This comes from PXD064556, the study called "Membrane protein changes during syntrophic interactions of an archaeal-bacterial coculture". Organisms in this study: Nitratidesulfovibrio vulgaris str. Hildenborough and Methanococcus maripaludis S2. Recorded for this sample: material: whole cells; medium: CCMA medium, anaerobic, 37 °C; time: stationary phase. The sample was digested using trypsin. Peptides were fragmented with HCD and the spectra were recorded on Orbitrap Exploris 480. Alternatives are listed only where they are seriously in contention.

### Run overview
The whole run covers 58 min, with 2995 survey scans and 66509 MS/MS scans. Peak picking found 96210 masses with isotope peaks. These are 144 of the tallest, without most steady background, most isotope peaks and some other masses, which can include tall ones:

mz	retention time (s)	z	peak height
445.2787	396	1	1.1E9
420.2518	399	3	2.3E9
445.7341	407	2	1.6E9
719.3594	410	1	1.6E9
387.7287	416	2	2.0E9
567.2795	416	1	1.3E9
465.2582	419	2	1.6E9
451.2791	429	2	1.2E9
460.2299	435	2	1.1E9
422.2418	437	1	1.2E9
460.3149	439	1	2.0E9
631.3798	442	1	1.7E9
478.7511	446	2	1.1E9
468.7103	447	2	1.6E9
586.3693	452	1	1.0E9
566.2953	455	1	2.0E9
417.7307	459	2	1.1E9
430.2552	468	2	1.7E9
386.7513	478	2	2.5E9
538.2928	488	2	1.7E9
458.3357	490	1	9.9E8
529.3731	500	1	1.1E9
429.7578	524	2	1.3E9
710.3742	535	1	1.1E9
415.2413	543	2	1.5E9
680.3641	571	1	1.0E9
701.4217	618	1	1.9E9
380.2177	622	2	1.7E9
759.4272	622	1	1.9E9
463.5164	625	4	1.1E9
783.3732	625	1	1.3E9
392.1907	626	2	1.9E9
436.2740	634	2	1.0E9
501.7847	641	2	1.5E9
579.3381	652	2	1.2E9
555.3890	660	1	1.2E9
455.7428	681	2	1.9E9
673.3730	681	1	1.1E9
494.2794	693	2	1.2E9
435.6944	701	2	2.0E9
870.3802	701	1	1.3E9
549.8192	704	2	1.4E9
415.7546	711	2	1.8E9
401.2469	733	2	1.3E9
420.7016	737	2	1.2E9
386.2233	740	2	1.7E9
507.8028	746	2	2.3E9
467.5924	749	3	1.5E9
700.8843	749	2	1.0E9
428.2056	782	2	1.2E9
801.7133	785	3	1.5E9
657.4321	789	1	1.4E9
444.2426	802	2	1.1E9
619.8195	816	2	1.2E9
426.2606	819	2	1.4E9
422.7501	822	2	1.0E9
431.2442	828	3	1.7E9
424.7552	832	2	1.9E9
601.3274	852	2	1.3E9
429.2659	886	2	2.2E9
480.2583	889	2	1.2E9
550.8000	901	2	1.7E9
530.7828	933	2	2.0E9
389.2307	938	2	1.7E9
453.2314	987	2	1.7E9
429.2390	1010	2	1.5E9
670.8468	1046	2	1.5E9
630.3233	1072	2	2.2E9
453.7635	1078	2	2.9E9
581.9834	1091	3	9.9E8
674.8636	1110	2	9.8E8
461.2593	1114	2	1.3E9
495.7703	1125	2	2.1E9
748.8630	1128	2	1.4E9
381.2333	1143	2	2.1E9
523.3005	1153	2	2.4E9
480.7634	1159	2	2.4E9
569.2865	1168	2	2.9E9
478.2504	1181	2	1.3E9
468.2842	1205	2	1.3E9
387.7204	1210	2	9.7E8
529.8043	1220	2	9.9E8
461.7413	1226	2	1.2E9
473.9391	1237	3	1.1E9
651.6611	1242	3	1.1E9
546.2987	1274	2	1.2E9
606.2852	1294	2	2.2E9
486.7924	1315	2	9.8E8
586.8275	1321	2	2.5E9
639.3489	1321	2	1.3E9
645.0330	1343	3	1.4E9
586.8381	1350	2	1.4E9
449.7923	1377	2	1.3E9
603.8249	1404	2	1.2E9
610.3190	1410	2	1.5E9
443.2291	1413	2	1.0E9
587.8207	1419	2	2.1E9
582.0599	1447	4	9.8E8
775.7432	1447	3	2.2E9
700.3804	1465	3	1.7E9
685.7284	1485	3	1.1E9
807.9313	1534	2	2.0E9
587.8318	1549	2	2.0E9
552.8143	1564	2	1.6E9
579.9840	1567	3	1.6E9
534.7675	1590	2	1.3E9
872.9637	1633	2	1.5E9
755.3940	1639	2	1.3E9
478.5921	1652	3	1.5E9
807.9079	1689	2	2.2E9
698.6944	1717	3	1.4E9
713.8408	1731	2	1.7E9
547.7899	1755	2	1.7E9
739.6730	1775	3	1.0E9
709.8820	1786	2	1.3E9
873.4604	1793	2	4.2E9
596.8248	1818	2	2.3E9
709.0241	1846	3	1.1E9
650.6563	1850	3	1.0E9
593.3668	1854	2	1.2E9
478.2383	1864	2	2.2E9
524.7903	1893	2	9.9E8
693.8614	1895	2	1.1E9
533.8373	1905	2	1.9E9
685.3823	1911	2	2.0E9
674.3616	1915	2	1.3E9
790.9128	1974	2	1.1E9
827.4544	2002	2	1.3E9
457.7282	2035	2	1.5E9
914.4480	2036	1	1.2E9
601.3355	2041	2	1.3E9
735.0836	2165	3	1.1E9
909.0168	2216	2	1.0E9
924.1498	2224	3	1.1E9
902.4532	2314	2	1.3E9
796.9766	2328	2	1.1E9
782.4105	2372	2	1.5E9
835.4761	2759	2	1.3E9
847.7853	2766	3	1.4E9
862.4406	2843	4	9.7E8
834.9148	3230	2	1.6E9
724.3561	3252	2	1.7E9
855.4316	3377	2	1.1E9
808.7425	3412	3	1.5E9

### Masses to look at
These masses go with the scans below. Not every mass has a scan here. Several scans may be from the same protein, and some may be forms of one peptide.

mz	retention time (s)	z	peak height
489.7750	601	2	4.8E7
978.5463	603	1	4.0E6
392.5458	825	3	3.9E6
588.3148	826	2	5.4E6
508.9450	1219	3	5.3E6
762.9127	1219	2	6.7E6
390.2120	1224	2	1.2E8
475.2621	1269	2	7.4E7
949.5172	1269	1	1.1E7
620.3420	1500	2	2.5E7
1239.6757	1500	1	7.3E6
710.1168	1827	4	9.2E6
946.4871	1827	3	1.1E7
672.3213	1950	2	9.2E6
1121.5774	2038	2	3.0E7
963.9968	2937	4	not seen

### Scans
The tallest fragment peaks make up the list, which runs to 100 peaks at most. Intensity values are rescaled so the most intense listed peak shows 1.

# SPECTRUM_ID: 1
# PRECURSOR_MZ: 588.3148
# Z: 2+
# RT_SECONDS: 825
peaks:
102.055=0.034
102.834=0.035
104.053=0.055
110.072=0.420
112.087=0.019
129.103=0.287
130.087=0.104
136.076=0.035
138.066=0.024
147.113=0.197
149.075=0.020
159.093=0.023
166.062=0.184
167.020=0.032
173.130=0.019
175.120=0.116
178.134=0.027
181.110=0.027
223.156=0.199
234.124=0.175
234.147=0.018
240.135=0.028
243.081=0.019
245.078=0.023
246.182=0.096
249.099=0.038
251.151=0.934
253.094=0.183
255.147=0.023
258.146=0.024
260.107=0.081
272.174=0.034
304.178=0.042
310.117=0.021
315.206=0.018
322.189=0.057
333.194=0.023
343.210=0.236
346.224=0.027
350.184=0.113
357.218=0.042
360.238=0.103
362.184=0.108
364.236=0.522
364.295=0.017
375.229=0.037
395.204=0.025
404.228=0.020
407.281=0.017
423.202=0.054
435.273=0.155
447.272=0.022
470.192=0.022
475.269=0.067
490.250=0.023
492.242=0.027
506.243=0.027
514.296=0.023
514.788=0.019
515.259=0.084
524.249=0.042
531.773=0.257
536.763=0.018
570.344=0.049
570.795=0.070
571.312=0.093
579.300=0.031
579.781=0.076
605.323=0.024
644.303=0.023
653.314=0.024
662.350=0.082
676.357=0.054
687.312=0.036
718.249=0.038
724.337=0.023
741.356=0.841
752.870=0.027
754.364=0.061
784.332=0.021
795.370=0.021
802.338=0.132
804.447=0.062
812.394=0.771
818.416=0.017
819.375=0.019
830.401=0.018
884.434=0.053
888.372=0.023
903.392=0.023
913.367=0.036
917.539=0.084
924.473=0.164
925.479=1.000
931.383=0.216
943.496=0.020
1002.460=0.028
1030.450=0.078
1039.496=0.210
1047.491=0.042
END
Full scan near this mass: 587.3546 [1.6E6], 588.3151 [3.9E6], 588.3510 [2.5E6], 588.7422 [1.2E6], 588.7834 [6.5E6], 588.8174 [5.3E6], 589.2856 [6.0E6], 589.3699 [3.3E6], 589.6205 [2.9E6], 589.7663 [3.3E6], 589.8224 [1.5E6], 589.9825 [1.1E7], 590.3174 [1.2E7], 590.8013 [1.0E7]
Assignment: LHLAPEGDAPR [99%]
Ion assignments: 102.06 imm E | 110.07 imm H | 112.09 imm R-NH3 | 175.12 y1 | 223.16 a2 | 251.15 b2 | 255.15 y2-NH3 | 272.17 y2 | 322.19 int. HLA | 343.21 y3 | 346.22 b3-H2O | 364.24 b3 | 407.28 a4 | 435.27 b4 | 470.19 int. PEGDA | 515.26 y5 | 531.77 y10 2+ | 644.30 y6 | 741.36 y7 | 795.37 y8-NH3 | 812.39 y8 | 925.48 y9
Likely also present: HDGLTYDEVK (2+, m/z 588.78): 147.11 y1 | 246.18 y2 | 253.09 b2 | 310.12 b3 | 375.23 y3 | 423.20 b4 | 490.25 y4 | 524.25 b5 | 653.31 y5 | 687.31 b6 | 754.36 y6 | 802.34 b7 | 924.47 y8 | 931.38 b8 | 1030.45 b9 | 1039.50 y9

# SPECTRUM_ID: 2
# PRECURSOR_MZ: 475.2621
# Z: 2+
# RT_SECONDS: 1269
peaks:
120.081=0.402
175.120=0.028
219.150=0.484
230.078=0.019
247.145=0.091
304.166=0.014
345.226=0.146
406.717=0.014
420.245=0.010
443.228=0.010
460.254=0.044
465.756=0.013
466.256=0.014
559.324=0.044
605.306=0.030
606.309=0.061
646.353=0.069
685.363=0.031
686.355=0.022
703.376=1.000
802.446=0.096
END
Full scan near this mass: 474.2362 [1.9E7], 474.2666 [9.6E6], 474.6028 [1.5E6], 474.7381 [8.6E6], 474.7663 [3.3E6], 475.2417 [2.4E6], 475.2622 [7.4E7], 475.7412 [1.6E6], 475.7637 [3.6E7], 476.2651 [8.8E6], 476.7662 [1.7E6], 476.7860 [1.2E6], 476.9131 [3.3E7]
Assignment: FVGSVDGLR [99%]
Ion assignments: 120.08 imm F | 175.12 y1 | 219.15 a2 | 247.15 b2 | 304.17 b3 | 345.23 y3 | 443.23 y4-NH3 | 460.25 y4 | 466.26 p-H2O 2+ | 559.32 y5 | 646.35 y6 | 685.36 y7-H2O | 686.36 y7-NH3 | 703.38 y7 | 802.45 y8

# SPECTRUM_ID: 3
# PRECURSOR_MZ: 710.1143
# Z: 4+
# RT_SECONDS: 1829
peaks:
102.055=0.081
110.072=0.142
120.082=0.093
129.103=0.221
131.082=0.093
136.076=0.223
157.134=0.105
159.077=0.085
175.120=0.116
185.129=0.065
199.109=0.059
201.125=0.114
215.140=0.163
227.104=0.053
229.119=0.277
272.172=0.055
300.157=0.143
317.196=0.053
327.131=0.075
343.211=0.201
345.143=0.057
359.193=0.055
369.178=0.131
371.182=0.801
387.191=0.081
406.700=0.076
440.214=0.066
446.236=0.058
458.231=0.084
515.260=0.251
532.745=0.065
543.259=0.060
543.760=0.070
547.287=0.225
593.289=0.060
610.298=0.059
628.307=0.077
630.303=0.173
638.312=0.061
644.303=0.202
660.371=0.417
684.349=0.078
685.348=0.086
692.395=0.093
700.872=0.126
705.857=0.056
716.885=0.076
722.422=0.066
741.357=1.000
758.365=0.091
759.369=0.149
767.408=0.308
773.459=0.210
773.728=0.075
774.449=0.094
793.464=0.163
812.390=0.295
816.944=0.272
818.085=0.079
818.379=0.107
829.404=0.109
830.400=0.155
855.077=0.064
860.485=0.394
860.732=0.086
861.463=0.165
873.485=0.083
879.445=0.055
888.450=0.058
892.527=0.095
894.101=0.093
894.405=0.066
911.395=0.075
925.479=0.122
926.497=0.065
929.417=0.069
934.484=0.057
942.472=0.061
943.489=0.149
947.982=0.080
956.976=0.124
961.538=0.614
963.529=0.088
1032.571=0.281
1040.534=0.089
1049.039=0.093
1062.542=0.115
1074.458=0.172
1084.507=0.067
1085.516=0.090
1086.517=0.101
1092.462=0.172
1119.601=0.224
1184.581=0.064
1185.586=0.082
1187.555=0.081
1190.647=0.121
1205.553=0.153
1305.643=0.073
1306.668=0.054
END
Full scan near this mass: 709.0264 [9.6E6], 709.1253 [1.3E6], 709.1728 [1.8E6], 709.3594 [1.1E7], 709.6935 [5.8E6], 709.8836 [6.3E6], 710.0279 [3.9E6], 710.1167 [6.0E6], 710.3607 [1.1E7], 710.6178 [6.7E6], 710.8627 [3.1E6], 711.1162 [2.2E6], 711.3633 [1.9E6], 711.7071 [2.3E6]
Against scan 1, this peptide measures about 1661.81 Da heavier. Shared peaks include that scan's y1, y2, y3, y5, y6, y7, y8 and y9.
Assignment: ELEFHADSYLVTEKLHLAPEGDAPR [99%]
Ion assignments: 102.06 a1 | 110.07 imm H | 120.08 imm F | 136.08 imm Y | 157.13 int. LA-CO | 175.12 y1 | 185.13 int. LA | 199.11 int. PE-CO | 201.13 int. VT | 215.14 a2 | 227.10 int. PE | 272.17 y2 | 343.21 y3 | 359.19 int. TEK | 371.18 y7 2+ | 406.70 y8 2+ | 515.26 y5 | 644.30 y6 | 705.86 p-NH3 4+ | 716.89 y13 2+ | 741.36 y7 | 767.41 y14 2+ | 773.73 y21 3+ | 812.39 y8 | 816.94 y15 2+ | 873.49 y16 2+ | 879.45 b15-H2O 2+ | 888.45 b15 2+ | 911.40 b8-H2O | 925.48 y9 | 947.98 b16-H2O 2+ | 956.98 b16 2+ | 1040.53 b18-NH3 2+ | 1049.04 b18 2+ | 1062.54 y10 | 1074.46 b9-H2O | 1092.46 b9 | 1205.55 b10
Likely also present: LDASATSILTEAAR (2+, m/z 709.88): 229.12 b2 | 300.16 b3 | 317.20 y3 | 387.19 b4 | 446.24 y4 | 547.29 y5 | 660.37 y6 | 773.46 y7 | 860.49 y8 | 961.54 y9 | 1032.57 y10 | 1119.60 y11 | 1190.65 y12

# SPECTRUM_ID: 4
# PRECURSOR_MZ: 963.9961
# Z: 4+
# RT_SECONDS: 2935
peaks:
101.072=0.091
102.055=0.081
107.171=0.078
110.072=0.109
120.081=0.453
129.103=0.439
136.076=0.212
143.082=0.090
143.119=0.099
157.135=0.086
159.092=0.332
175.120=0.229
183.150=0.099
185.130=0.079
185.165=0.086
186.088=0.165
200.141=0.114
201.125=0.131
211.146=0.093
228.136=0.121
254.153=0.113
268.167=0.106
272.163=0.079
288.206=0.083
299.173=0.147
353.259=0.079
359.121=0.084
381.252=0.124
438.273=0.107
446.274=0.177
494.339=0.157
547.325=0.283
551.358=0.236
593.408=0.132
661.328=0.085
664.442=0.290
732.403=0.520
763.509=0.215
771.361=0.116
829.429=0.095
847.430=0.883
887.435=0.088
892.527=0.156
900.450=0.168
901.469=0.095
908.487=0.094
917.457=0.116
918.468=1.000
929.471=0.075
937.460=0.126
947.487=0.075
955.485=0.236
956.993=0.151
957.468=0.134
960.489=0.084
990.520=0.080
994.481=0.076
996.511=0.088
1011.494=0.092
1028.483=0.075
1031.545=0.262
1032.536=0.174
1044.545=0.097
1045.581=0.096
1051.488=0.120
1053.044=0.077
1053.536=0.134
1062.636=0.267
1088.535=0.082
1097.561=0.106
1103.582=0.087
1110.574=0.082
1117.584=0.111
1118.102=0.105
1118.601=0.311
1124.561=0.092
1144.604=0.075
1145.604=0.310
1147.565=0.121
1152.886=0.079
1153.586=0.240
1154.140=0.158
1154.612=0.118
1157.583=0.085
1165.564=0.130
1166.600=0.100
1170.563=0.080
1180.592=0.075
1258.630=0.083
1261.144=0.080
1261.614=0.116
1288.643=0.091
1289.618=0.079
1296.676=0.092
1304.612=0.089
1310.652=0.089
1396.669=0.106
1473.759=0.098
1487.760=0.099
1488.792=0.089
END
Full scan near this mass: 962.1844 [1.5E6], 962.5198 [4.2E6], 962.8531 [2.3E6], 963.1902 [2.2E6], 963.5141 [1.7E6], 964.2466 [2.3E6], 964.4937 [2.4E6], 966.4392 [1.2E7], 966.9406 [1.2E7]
Assignment: VAPLGLLVNGQPSWNTGQWAFEGGDLNLADGQTGTLR [90%]
Ion assignments: 101.07 imm Q | 102.06 imm E | 120.08 imm F | 143.12 a2 | 157.14 int. LA-CO | 159.09 imm W | 175.12 y1 | 183.15 int. PL-CO | 185.13 int. LA | 186.09 int. GQ | 200.14 int. LN-CO | 211.15 int. PL | 228.14 int. LN | 254.15 int. GTL-H2O | 268.17 b3 | 272.16 int. GTL | 288.21 y2 | 299.17 int. NLA | 353.26 a4 | 359.12 int. EGGD | 381.25 b4 | 438.27 b5 | 446.27 y4 | 494.34 int. PLGLL | 547.33 y5 | 551.36 b6 | 593.41 int. PLGLLV | 664.44 b7 | 732.40 y7 | 763.51 b8 | 847.43 y8 | 900.45 y9-H2O | 918.47 y9 | 1031.55 y10 | 1062.64 b11 | 1145.60 y11 | 1487.76 y15

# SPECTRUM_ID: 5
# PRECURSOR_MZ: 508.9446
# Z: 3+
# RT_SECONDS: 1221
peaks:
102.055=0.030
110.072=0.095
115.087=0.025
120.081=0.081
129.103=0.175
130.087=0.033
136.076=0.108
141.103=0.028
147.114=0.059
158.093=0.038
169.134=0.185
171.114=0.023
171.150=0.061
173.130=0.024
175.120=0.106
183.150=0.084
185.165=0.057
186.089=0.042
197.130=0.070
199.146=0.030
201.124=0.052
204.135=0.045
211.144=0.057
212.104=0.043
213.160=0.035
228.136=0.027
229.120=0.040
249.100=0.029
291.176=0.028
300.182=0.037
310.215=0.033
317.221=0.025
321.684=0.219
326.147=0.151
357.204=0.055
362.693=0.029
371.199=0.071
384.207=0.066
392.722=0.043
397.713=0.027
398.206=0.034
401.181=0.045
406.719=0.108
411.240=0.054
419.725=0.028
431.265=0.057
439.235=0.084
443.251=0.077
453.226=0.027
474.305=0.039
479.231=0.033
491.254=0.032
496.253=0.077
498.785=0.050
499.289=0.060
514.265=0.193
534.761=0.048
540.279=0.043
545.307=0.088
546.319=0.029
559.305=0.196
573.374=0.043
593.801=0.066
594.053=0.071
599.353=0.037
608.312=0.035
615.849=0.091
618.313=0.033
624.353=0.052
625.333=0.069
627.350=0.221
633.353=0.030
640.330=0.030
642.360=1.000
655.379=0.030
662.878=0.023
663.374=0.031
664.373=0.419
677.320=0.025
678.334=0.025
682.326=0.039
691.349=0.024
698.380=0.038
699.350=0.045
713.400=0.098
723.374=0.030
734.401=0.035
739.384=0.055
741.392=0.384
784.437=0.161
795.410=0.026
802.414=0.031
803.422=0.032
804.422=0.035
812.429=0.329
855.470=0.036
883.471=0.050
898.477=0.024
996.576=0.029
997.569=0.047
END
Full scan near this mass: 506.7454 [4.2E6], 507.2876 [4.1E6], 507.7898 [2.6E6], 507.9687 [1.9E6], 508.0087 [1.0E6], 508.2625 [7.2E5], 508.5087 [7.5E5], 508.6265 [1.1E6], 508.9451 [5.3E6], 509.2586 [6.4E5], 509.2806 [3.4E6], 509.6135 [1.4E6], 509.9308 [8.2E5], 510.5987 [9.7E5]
Assignment: ERDLLNAAPNNLGK [99%]
Ion assignments: 102.06 a1 | 129.10 y1-H2O | 130.09 y1-NH3 | 147.11 y1 | 158.09 int. NA-CO | 171.11 int. LG | 186.09 int. NA | 201.12 int. DL-CO | 204.14 y2 | 212.10 int. PN | 228.14 int. LN | 229.12 int. DL | 317.22 y3 | 321.68 y6 2+ | 326.15 int. PNN | 357.20 y7 2+ | 371.20 b6 2+ | 384.21 y8-NH3 2+ | 392.72 y8 2+ | 397.71 b7-H2O 2+ | 398.21 b7-NH3 2+ | 401.18 b3 | 406.72 b7 2+ | 431.27 y4 | 439.24 int. PNNL | 496.25 b4-H2O | 514.27 b4 | 545.31 y5 | 599.35 a5 | 625.33 y6-NH3 | 627.35 b5 | 642.36 y6 | 713.40 y7 | 723.37 b6-H2O | 741.39 b6 | 784.44 y8 | 795.41 b7-NH3 | 812.43 b7 | 855.47 a8 | 883.47 b8 | 898.48 y9

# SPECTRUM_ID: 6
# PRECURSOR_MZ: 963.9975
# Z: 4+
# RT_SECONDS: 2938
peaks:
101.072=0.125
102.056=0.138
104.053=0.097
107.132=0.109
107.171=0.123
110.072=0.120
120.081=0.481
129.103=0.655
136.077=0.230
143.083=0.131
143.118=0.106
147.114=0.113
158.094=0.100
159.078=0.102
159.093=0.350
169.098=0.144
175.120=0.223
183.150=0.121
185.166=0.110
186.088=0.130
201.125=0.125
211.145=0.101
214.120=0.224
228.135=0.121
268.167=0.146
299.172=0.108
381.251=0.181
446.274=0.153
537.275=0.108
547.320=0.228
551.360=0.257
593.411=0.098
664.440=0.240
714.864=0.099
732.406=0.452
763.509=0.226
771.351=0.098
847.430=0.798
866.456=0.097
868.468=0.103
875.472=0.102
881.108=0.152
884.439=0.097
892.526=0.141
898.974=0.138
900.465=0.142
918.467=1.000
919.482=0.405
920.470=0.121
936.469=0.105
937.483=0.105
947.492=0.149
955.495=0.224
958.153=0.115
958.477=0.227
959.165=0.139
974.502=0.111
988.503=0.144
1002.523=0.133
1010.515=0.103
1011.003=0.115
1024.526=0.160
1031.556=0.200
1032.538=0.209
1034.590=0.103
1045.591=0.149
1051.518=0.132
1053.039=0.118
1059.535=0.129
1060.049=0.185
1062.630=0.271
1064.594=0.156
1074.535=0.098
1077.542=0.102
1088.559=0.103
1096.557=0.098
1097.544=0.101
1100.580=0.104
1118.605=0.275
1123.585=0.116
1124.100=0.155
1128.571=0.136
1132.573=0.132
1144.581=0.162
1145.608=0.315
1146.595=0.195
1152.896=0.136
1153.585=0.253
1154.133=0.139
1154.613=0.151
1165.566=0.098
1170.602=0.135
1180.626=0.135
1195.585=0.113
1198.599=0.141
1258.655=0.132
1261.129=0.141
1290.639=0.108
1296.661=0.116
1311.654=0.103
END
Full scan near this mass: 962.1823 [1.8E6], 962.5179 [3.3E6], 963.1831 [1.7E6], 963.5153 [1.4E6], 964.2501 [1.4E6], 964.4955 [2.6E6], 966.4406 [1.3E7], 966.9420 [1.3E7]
The same precursor as scan 4 and at about the same time. Recurring here: scan 4's y1, y4, y5, y7, y8, y9, y10 and y11.
Assignment: VAPLGLLVNGQPSWNTGQWAFEGGDLNLADGQTGTLR [90%]
Ion assignments: 101.07 imm Q | 102.06 imm E | 120.08 imm F | 143.12 a2 | 158.09 y1-NH3 | 159.09 imm W | 175.12 y1 | 268.17 b3 | 299.17 int. NLA | 381.25 b4 | 446.27 y4 | 547.32 y5 | 551.36 b6 | 664.44 b7 | 732.41 y7 | 763.51 b8 | 847.43 y8 | 900.47 y9-H2O | 918.47 y9 | 1011.00 y19 2+ | 1031.56 y10 | 1045.59 b11-NH3 | 1062.63 b11 | 1128.57 y11-NH3 | 1145.61 y11 | 1258.66 y12

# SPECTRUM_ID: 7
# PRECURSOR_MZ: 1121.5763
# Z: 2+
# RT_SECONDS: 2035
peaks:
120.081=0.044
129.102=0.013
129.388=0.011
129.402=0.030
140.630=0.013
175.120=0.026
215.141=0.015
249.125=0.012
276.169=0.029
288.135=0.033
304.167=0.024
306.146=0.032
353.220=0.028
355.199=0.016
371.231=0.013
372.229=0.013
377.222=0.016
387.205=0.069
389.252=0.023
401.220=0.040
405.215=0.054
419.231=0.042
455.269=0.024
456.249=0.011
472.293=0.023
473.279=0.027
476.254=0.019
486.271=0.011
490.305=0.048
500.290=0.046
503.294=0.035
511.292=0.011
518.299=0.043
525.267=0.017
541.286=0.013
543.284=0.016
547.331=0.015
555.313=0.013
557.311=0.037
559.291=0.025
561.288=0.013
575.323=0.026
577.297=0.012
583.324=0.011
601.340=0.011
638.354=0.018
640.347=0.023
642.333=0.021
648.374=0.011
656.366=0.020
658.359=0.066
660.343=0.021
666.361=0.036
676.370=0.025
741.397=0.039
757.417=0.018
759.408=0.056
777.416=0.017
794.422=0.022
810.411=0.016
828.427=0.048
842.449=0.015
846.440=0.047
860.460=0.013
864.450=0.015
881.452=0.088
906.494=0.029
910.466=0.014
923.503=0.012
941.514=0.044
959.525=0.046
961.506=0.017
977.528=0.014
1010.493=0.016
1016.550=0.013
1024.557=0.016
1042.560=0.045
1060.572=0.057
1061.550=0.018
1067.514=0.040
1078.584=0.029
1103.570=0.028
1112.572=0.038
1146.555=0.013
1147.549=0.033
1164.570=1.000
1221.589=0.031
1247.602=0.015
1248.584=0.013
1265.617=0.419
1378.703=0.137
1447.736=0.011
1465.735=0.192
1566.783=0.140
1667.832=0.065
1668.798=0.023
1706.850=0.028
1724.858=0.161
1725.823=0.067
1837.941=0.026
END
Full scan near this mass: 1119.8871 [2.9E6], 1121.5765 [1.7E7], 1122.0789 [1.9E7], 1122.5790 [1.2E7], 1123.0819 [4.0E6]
Assignment: VGFTLGTTSLTPGESQYNLTR [99%]
Ion assignments: 120.08 imm F | 129.10 a2 | 175.12 y1 | 215.14 int. TL | 249.13 int. FT | 276.17 y2 | 288.14 int. GFT-H2O | 304.17 b3 | 306.15 int. GFT | 372.23 y3-NH3 | 377.22 a4 | 387.21 b4-H2O | 389.25 y3 | 405.22 b4 | 419.23 int. GFTL | 486.27 y4-NH3 | 490.31 a5 | 500.29 b5-H2O | 503.29 y4 | 518.30 b5 | 547.33 a6 | 557.31 b6-H2O | 575.32 b6 | 648.37 a7 | 658.36 b7-H2O | 666.36 y5 | 676.37 b7 | 759.41 b8-H2O | 777.42 b8 | 794.42 y6 | 846.44 b9-H2O | 864.45 b9 | 881.45 y7 | 910.47 y17-H2O 2+ | 959.53 b10-H2O | 977.53 b10 | 1010.49 y8 | 1060.57 b11-H2O | 1067.51 y9 | 1078.58 b11 | 1112.57 p-H2O 2+ | 1146.56 y10-H2O | 1147.55 y10-NH3 | 1164.57 y10 | 1247.60 y11-H2O | 1248.58 y11-NH3 | 1265.62 y11 | 1378.70 y12 | 1447.74 y13-H2O | 1465.74 y13 | 1566.78 y14 | 1667.83 y15 | 1706.85 y16-H2O | 1724.86 y16 | 1837.94 y17

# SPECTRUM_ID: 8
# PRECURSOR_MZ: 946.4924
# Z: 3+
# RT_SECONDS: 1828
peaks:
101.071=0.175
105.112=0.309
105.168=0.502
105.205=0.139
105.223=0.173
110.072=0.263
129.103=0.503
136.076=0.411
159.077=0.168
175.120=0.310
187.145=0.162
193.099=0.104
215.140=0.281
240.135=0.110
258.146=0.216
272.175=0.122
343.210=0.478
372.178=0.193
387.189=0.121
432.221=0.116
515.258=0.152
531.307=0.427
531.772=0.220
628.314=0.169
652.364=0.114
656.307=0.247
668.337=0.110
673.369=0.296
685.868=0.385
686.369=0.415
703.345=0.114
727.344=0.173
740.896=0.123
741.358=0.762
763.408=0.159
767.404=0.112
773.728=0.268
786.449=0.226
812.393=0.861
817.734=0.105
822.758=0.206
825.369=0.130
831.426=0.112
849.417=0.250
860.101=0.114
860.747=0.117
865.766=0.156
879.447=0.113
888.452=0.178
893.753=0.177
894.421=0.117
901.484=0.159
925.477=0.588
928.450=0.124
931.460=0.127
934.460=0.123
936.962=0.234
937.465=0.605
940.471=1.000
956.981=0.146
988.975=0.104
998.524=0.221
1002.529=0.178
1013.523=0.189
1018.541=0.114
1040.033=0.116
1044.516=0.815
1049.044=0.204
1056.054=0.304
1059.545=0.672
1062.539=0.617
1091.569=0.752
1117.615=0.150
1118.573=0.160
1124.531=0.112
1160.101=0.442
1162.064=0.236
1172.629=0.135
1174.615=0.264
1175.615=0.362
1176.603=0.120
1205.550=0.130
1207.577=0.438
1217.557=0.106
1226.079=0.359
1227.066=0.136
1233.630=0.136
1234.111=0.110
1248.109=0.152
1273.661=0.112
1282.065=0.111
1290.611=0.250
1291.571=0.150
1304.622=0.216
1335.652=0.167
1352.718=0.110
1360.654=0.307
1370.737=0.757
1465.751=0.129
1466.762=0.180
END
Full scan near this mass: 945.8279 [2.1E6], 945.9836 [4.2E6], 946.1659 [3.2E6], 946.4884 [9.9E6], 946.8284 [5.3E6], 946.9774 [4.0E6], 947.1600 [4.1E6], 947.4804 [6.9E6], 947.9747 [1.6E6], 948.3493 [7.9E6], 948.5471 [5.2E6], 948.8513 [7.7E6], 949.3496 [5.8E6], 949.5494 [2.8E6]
Same neutral mass as scan 3, in a different charge state and at about the same time. Shared peaks include scan 3's y2, y3, y5, y7, y8, y9, y10 and y14 2+.
Assignment: ELEFHADSYLVTEKLHLAPEGDAPR [90%]
Ion assignments: 110.07 imm H | 136.08 imm Y | 175.12 y1 | 215.14 a2 | 240.14 int. EK-H2O | 258.15 int. EK | 272.18 y2 | 343.21 y3 | 372.18 b3 | 515.26 y5 | 531.77 y10 2+ | 628.31 a5 | 652.36 y12 2+ | 656.31 b5 | 703.35 b12 2+ | 727.34 b6 | 741.36 y7 | 767.40 y14 2+ | 812.39 y8 | 822.76 y22 3+ | 865.77 y23 3+ | 879.45 b15-H2O 2+ | 888.45 b15 2+ | 925.48 y9 | 940.47 p-H2O 3+ | 956.98 b16 2+ | 998.52 y18 2+ | 1013.52 b17 2+ | 1040.03 b18-H2O 2+ | 1044.52 y10-H2O | 1049.04 b18 2+ | 1056.05 y19 2+ | 1062.54 y10 | 1091.57 y20 2+ | 1160.10 y21 2+ | 1175.62 y11 | 1205.55 b10 | 1233.63 y22 2+ | 1248.11 b22 2+ | 1304.62 b11

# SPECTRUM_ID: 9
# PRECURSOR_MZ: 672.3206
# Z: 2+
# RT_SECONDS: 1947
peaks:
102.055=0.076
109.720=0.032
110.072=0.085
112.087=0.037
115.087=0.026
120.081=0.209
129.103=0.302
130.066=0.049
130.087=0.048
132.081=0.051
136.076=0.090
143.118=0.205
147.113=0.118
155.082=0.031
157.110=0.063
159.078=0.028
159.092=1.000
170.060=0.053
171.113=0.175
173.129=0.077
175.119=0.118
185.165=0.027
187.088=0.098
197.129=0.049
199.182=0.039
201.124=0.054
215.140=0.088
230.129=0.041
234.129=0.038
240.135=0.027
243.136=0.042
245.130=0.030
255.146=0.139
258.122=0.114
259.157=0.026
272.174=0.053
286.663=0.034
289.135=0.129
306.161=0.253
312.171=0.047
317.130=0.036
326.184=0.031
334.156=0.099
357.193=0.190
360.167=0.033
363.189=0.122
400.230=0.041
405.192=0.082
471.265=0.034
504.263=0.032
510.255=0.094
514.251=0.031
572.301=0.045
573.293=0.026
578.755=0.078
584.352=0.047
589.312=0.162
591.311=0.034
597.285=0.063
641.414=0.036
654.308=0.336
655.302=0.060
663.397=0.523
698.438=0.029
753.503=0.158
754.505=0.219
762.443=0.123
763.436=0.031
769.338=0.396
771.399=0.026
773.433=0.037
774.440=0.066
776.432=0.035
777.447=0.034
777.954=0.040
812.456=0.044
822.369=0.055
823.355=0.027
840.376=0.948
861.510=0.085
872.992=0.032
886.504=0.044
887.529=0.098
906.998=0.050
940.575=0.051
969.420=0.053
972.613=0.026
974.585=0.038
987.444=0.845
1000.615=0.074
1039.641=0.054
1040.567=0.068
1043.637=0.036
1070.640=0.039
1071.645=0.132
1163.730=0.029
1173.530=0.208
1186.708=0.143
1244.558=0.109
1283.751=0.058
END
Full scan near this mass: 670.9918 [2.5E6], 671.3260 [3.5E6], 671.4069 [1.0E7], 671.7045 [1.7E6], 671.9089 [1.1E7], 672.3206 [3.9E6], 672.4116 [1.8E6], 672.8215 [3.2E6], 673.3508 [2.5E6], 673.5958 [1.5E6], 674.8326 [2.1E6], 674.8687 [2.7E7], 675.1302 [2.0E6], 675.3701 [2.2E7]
Assignment: VAWFADGSFSEK [99%]
Ion assignments: 102.06 imm E | 120.08 imm F | 129.10 y1-H2O | 130.09 y1-NH3 | 143.12 a2 | 147.11 y1 | 159.09 imm W | 171.11 b2 | 230.13 int. AW-CO | 258.12 int. AW | 306.16 int. WF-CO | 334.16 int. WF | 357.19 b3 | 363.19 y3 | 405.19 int. AWF | 504.26 b4 | 510.26 y4 | 578.76 y10-NH3 2+ | 597.29 y5 | 654.31 y6 | 769.34 y7 | 822.37 y8-H2O | 823.36 y8-NH3 | 840.38 y8 | 969.42 y9-H2O | 987.44 y9 | 1173.53 y10 | 1244.56 y11
Likely also present: RFVADLALLAPR (2+, m/z 671.41): 175.12 y1 | 272.17 y2 | 589.31 b5 | 753.50 y7 | 773.43 b7 | 1070.64 b10

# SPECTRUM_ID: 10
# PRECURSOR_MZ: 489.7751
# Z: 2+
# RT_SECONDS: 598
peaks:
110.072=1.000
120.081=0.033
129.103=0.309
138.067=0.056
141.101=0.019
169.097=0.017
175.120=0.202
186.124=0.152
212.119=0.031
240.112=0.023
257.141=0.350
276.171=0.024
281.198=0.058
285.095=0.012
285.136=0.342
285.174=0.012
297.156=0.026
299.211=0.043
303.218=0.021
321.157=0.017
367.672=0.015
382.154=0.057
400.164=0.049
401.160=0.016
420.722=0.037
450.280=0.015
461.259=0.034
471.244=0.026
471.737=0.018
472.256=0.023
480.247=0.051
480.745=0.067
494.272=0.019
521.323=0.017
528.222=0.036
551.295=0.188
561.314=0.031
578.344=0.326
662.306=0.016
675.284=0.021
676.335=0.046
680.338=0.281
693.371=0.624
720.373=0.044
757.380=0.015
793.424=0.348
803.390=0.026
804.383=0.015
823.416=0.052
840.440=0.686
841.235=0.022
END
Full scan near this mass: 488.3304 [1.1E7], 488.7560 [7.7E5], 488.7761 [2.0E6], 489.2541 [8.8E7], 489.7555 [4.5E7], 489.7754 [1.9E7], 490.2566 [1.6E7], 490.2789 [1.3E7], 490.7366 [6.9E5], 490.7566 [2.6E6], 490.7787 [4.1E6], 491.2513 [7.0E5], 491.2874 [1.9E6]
Assignment: GKLEGGVYR [99%]
Ion assignments: 169.10 b2-NH3 | 175.12 y1 | 186.12 b2 | 281.20 b3-H2O | 299.21 b3 | 321.16 y2-NH3 | 461.26 y8 2+ | 494.27 y4 | 551.30 y5 | 680.34 y6 | 793.42 y7
Likely also present: HFDGAFKR (2+, m/z 489.25): 285.14 b2 | 400.16 b3 | 450.28 y3 | 521.32 y4 | 528.22 b5 | 578.34 y5 | 693.37 y6 | 803.39 b7 | 840.44 y7

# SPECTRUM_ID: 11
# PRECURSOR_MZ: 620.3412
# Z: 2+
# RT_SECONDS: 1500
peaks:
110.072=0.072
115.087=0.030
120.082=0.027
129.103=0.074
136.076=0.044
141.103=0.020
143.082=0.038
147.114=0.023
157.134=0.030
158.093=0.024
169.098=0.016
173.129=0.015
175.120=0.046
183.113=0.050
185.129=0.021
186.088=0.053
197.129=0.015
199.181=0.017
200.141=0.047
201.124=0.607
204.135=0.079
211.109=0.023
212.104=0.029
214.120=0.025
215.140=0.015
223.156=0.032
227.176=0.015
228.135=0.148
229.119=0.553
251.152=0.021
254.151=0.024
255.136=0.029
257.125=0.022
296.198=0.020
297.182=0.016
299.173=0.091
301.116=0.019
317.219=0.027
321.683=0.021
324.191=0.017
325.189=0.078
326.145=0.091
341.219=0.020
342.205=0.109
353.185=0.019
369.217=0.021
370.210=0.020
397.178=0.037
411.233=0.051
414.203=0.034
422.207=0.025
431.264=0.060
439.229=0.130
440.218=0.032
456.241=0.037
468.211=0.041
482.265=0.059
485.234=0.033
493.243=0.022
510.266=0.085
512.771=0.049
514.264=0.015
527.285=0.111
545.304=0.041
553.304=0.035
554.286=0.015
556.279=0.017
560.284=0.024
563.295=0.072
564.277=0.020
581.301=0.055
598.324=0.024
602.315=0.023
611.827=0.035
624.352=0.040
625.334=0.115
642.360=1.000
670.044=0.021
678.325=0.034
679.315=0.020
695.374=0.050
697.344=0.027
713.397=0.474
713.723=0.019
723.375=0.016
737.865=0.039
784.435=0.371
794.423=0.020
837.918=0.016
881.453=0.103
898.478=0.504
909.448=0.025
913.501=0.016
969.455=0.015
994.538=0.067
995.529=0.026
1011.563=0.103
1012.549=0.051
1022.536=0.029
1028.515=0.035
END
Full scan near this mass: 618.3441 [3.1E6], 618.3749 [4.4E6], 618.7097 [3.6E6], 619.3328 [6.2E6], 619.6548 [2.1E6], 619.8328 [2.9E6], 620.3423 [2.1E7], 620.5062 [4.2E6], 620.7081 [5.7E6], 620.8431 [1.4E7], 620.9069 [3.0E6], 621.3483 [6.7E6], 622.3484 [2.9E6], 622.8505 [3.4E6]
Compared with scan 5, the neutral mass is about 285.14 Da lighter. Shared peaks include that scan's y3, y4, y5, y6, y6 2+, y7, y8 and y9. Shifted by that mass: that scan's b4 to 229.12 (b2 here), b5 to 342.21 (b3 here), b7 to 527.29 (b5 here), b8 to 598.32 (b6 here).
Assignment: DLLNAAPNNLGK [99%]
Ion assignments: 129.10 y1-H2O | 141.10 int. AP-CO | 147.11 y1 | 158.09 int. NA-CO | 169.10 int. AP | 186.09 int. NA | 199.18 int. LL-CO | 200.14 int. LN-CO | 201.12 a2 | 204.14 y2 | 211.11 b2-H2O | 212.10 int. PN | 227.18 int. LL | 228.14 int. LN | 229.12 b2 | 257.13 int. NAA | 299.17 int. LNA | 317.22 y3 | 321.68 y6 2+ | 324.19 b3-H2O | 326.15 int. PNN | 341.22 int. LLN | 342.21 b3 | 370.21 int. LNAA | 431.26 y4 | 439.23 int. PNNL | 527.29 b5 | 545.30 y5 | 581.30 b6-NH3 | 598.32 b6 | 611.83 p-NH3 2+ | 625.33 y6-NH3 | 642.36 y6 | 695.37 b7 | 713.40 y7 | 784.44 y8 | 881.45 y9-NH3 | 898.48 y9 | 994.54 y10-NH3 | 1011.56 y10
Likely also present: AAALASLYAPHHMIGHVSWDGSQHGADAAR (5+, m/z 620.31): 143.08 b2 | 175.12 y1 | 214.12 b3 | 560.28 y6 | 697.34 y7 | 969.46 y10

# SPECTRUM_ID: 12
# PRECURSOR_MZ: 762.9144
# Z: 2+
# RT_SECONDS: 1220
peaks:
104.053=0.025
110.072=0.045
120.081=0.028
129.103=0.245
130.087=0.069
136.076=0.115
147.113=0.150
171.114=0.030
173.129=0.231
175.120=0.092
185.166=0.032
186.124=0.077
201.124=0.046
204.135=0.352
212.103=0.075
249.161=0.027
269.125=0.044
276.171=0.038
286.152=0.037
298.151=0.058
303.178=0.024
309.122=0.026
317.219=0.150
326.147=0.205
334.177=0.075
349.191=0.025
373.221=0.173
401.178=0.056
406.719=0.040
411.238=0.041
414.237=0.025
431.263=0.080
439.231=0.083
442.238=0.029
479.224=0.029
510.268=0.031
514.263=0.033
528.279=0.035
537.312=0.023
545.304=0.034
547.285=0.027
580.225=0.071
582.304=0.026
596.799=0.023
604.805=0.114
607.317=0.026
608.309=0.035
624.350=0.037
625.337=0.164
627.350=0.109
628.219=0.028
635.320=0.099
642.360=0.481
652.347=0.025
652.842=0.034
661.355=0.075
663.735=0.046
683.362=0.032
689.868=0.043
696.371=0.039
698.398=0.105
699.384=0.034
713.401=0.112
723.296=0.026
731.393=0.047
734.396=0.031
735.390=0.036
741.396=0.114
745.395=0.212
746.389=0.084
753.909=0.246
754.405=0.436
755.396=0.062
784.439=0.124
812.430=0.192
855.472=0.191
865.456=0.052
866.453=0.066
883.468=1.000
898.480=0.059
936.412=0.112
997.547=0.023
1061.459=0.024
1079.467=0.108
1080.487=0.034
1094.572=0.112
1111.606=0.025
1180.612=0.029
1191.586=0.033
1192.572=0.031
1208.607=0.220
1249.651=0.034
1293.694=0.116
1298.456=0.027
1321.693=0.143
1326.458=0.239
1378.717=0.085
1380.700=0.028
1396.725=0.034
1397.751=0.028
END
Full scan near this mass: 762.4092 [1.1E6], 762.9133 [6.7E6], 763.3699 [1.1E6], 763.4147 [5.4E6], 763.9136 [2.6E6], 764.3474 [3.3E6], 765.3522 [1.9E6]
The same neutral mass as scan 5, in a different charge state and at about the same time. The peaks in common include that scan's y2, y3, y4, y5, y6, y7, y8 and y9.
Assignment: ERDLLNAAPNNLGK [99%]
Ion assignments: 129.10 y1-H2O | 130.09 y1-NH3 | 147.11 y1 | 171.11 int. LG | 186.12 y2-H2O | 204.14 y2 | 212.10 int. PN | 269.13 b2-NH3 | 286.15 b2 | 317.22 y3 | 326.15 int. PNN | 401.18 b3 | 406.72 b7 2+ | 414.24 y4-NH3 | 431.26 y4 | 439.23 int. PNNL | 442.24 b8 2+ | 514.26 b4 | 528.28 y5-NH3 | 545.30 y5 | 604.81 b11 2+ | 625.34 y6-NH3 | 627.35 b5 | 642.36 y6 | 652.35 b12-H2O 2+ | 652.84 b12-NH3 2+ | 661.36 b12 2+ | 689.87 b13 2+ | 696.37 y7-NH3 | 698.40 y13 2+ | 713.40 y7 | 741.40 b6 | 753.91 p-H2O 2+ | 754.41 p-NH3 2+ | 784.44 y8 | 812.43 b7 | 855.47 a8 | 865.46 b8-H2O | 883.47 b8 | 898.48 y9 | 1094.57 b10 | 1180.61 a11 | 1191.59 b11-NH3 | 1208.61 b11 | 1293.69 a12 | 1321.69 b12 | 1378.72 b13

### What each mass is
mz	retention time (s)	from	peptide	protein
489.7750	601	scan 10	GKLEGGVYR	yidC
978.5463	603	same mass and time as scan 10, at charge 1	GKLEGGVYR	yidC
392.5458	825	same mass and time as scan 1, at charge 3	LHLAPEGDAPR	yidC
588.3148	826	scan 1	LHLAPEGDAPR	yidC
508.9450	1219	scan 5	ERDLLNAAPNNLGK	yidC
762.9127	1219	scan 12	ERDLLNAAPNNLGK	yidC
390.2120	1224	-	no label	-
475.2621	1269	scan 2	FVGSVDGLR	yidC
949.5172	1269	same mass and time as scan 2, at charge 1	FVGSVDGLR	yidC
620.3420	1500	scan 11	DLLNAAPNNLGK	yidC
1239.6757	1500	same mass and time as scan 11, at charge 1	DLLNAAPNNLGK	yidC
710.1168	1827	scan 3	ELEFHADSYLVTEKLHLAPEGDAPR	yidC
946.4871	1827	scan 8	ELEFHADSYLVTEKLHLAPEGDAPR	yidC
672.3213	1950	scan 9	VAWFADGSFSEK	yidC
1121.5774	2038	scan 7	VGFTLGTTSLTPGESQYNLTR	yidC
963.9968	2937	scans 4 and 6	VAPLGLLVNGQPSWNTGQWAFEGGDLNLADGQTGTLR	yidC

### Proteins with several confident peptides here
- Scans 1, 2, 3, 4, 5, 6, 7, 8, 9, 10, 11 and 12: 9 peptides of Membrane protein insertase YidC (yidC, Q72D53, Nitratidesulfovibrio vulgaris). These scans cover residues 119-164, 168-192, 196-228, 269-277 and 305-318 of its 534 residues.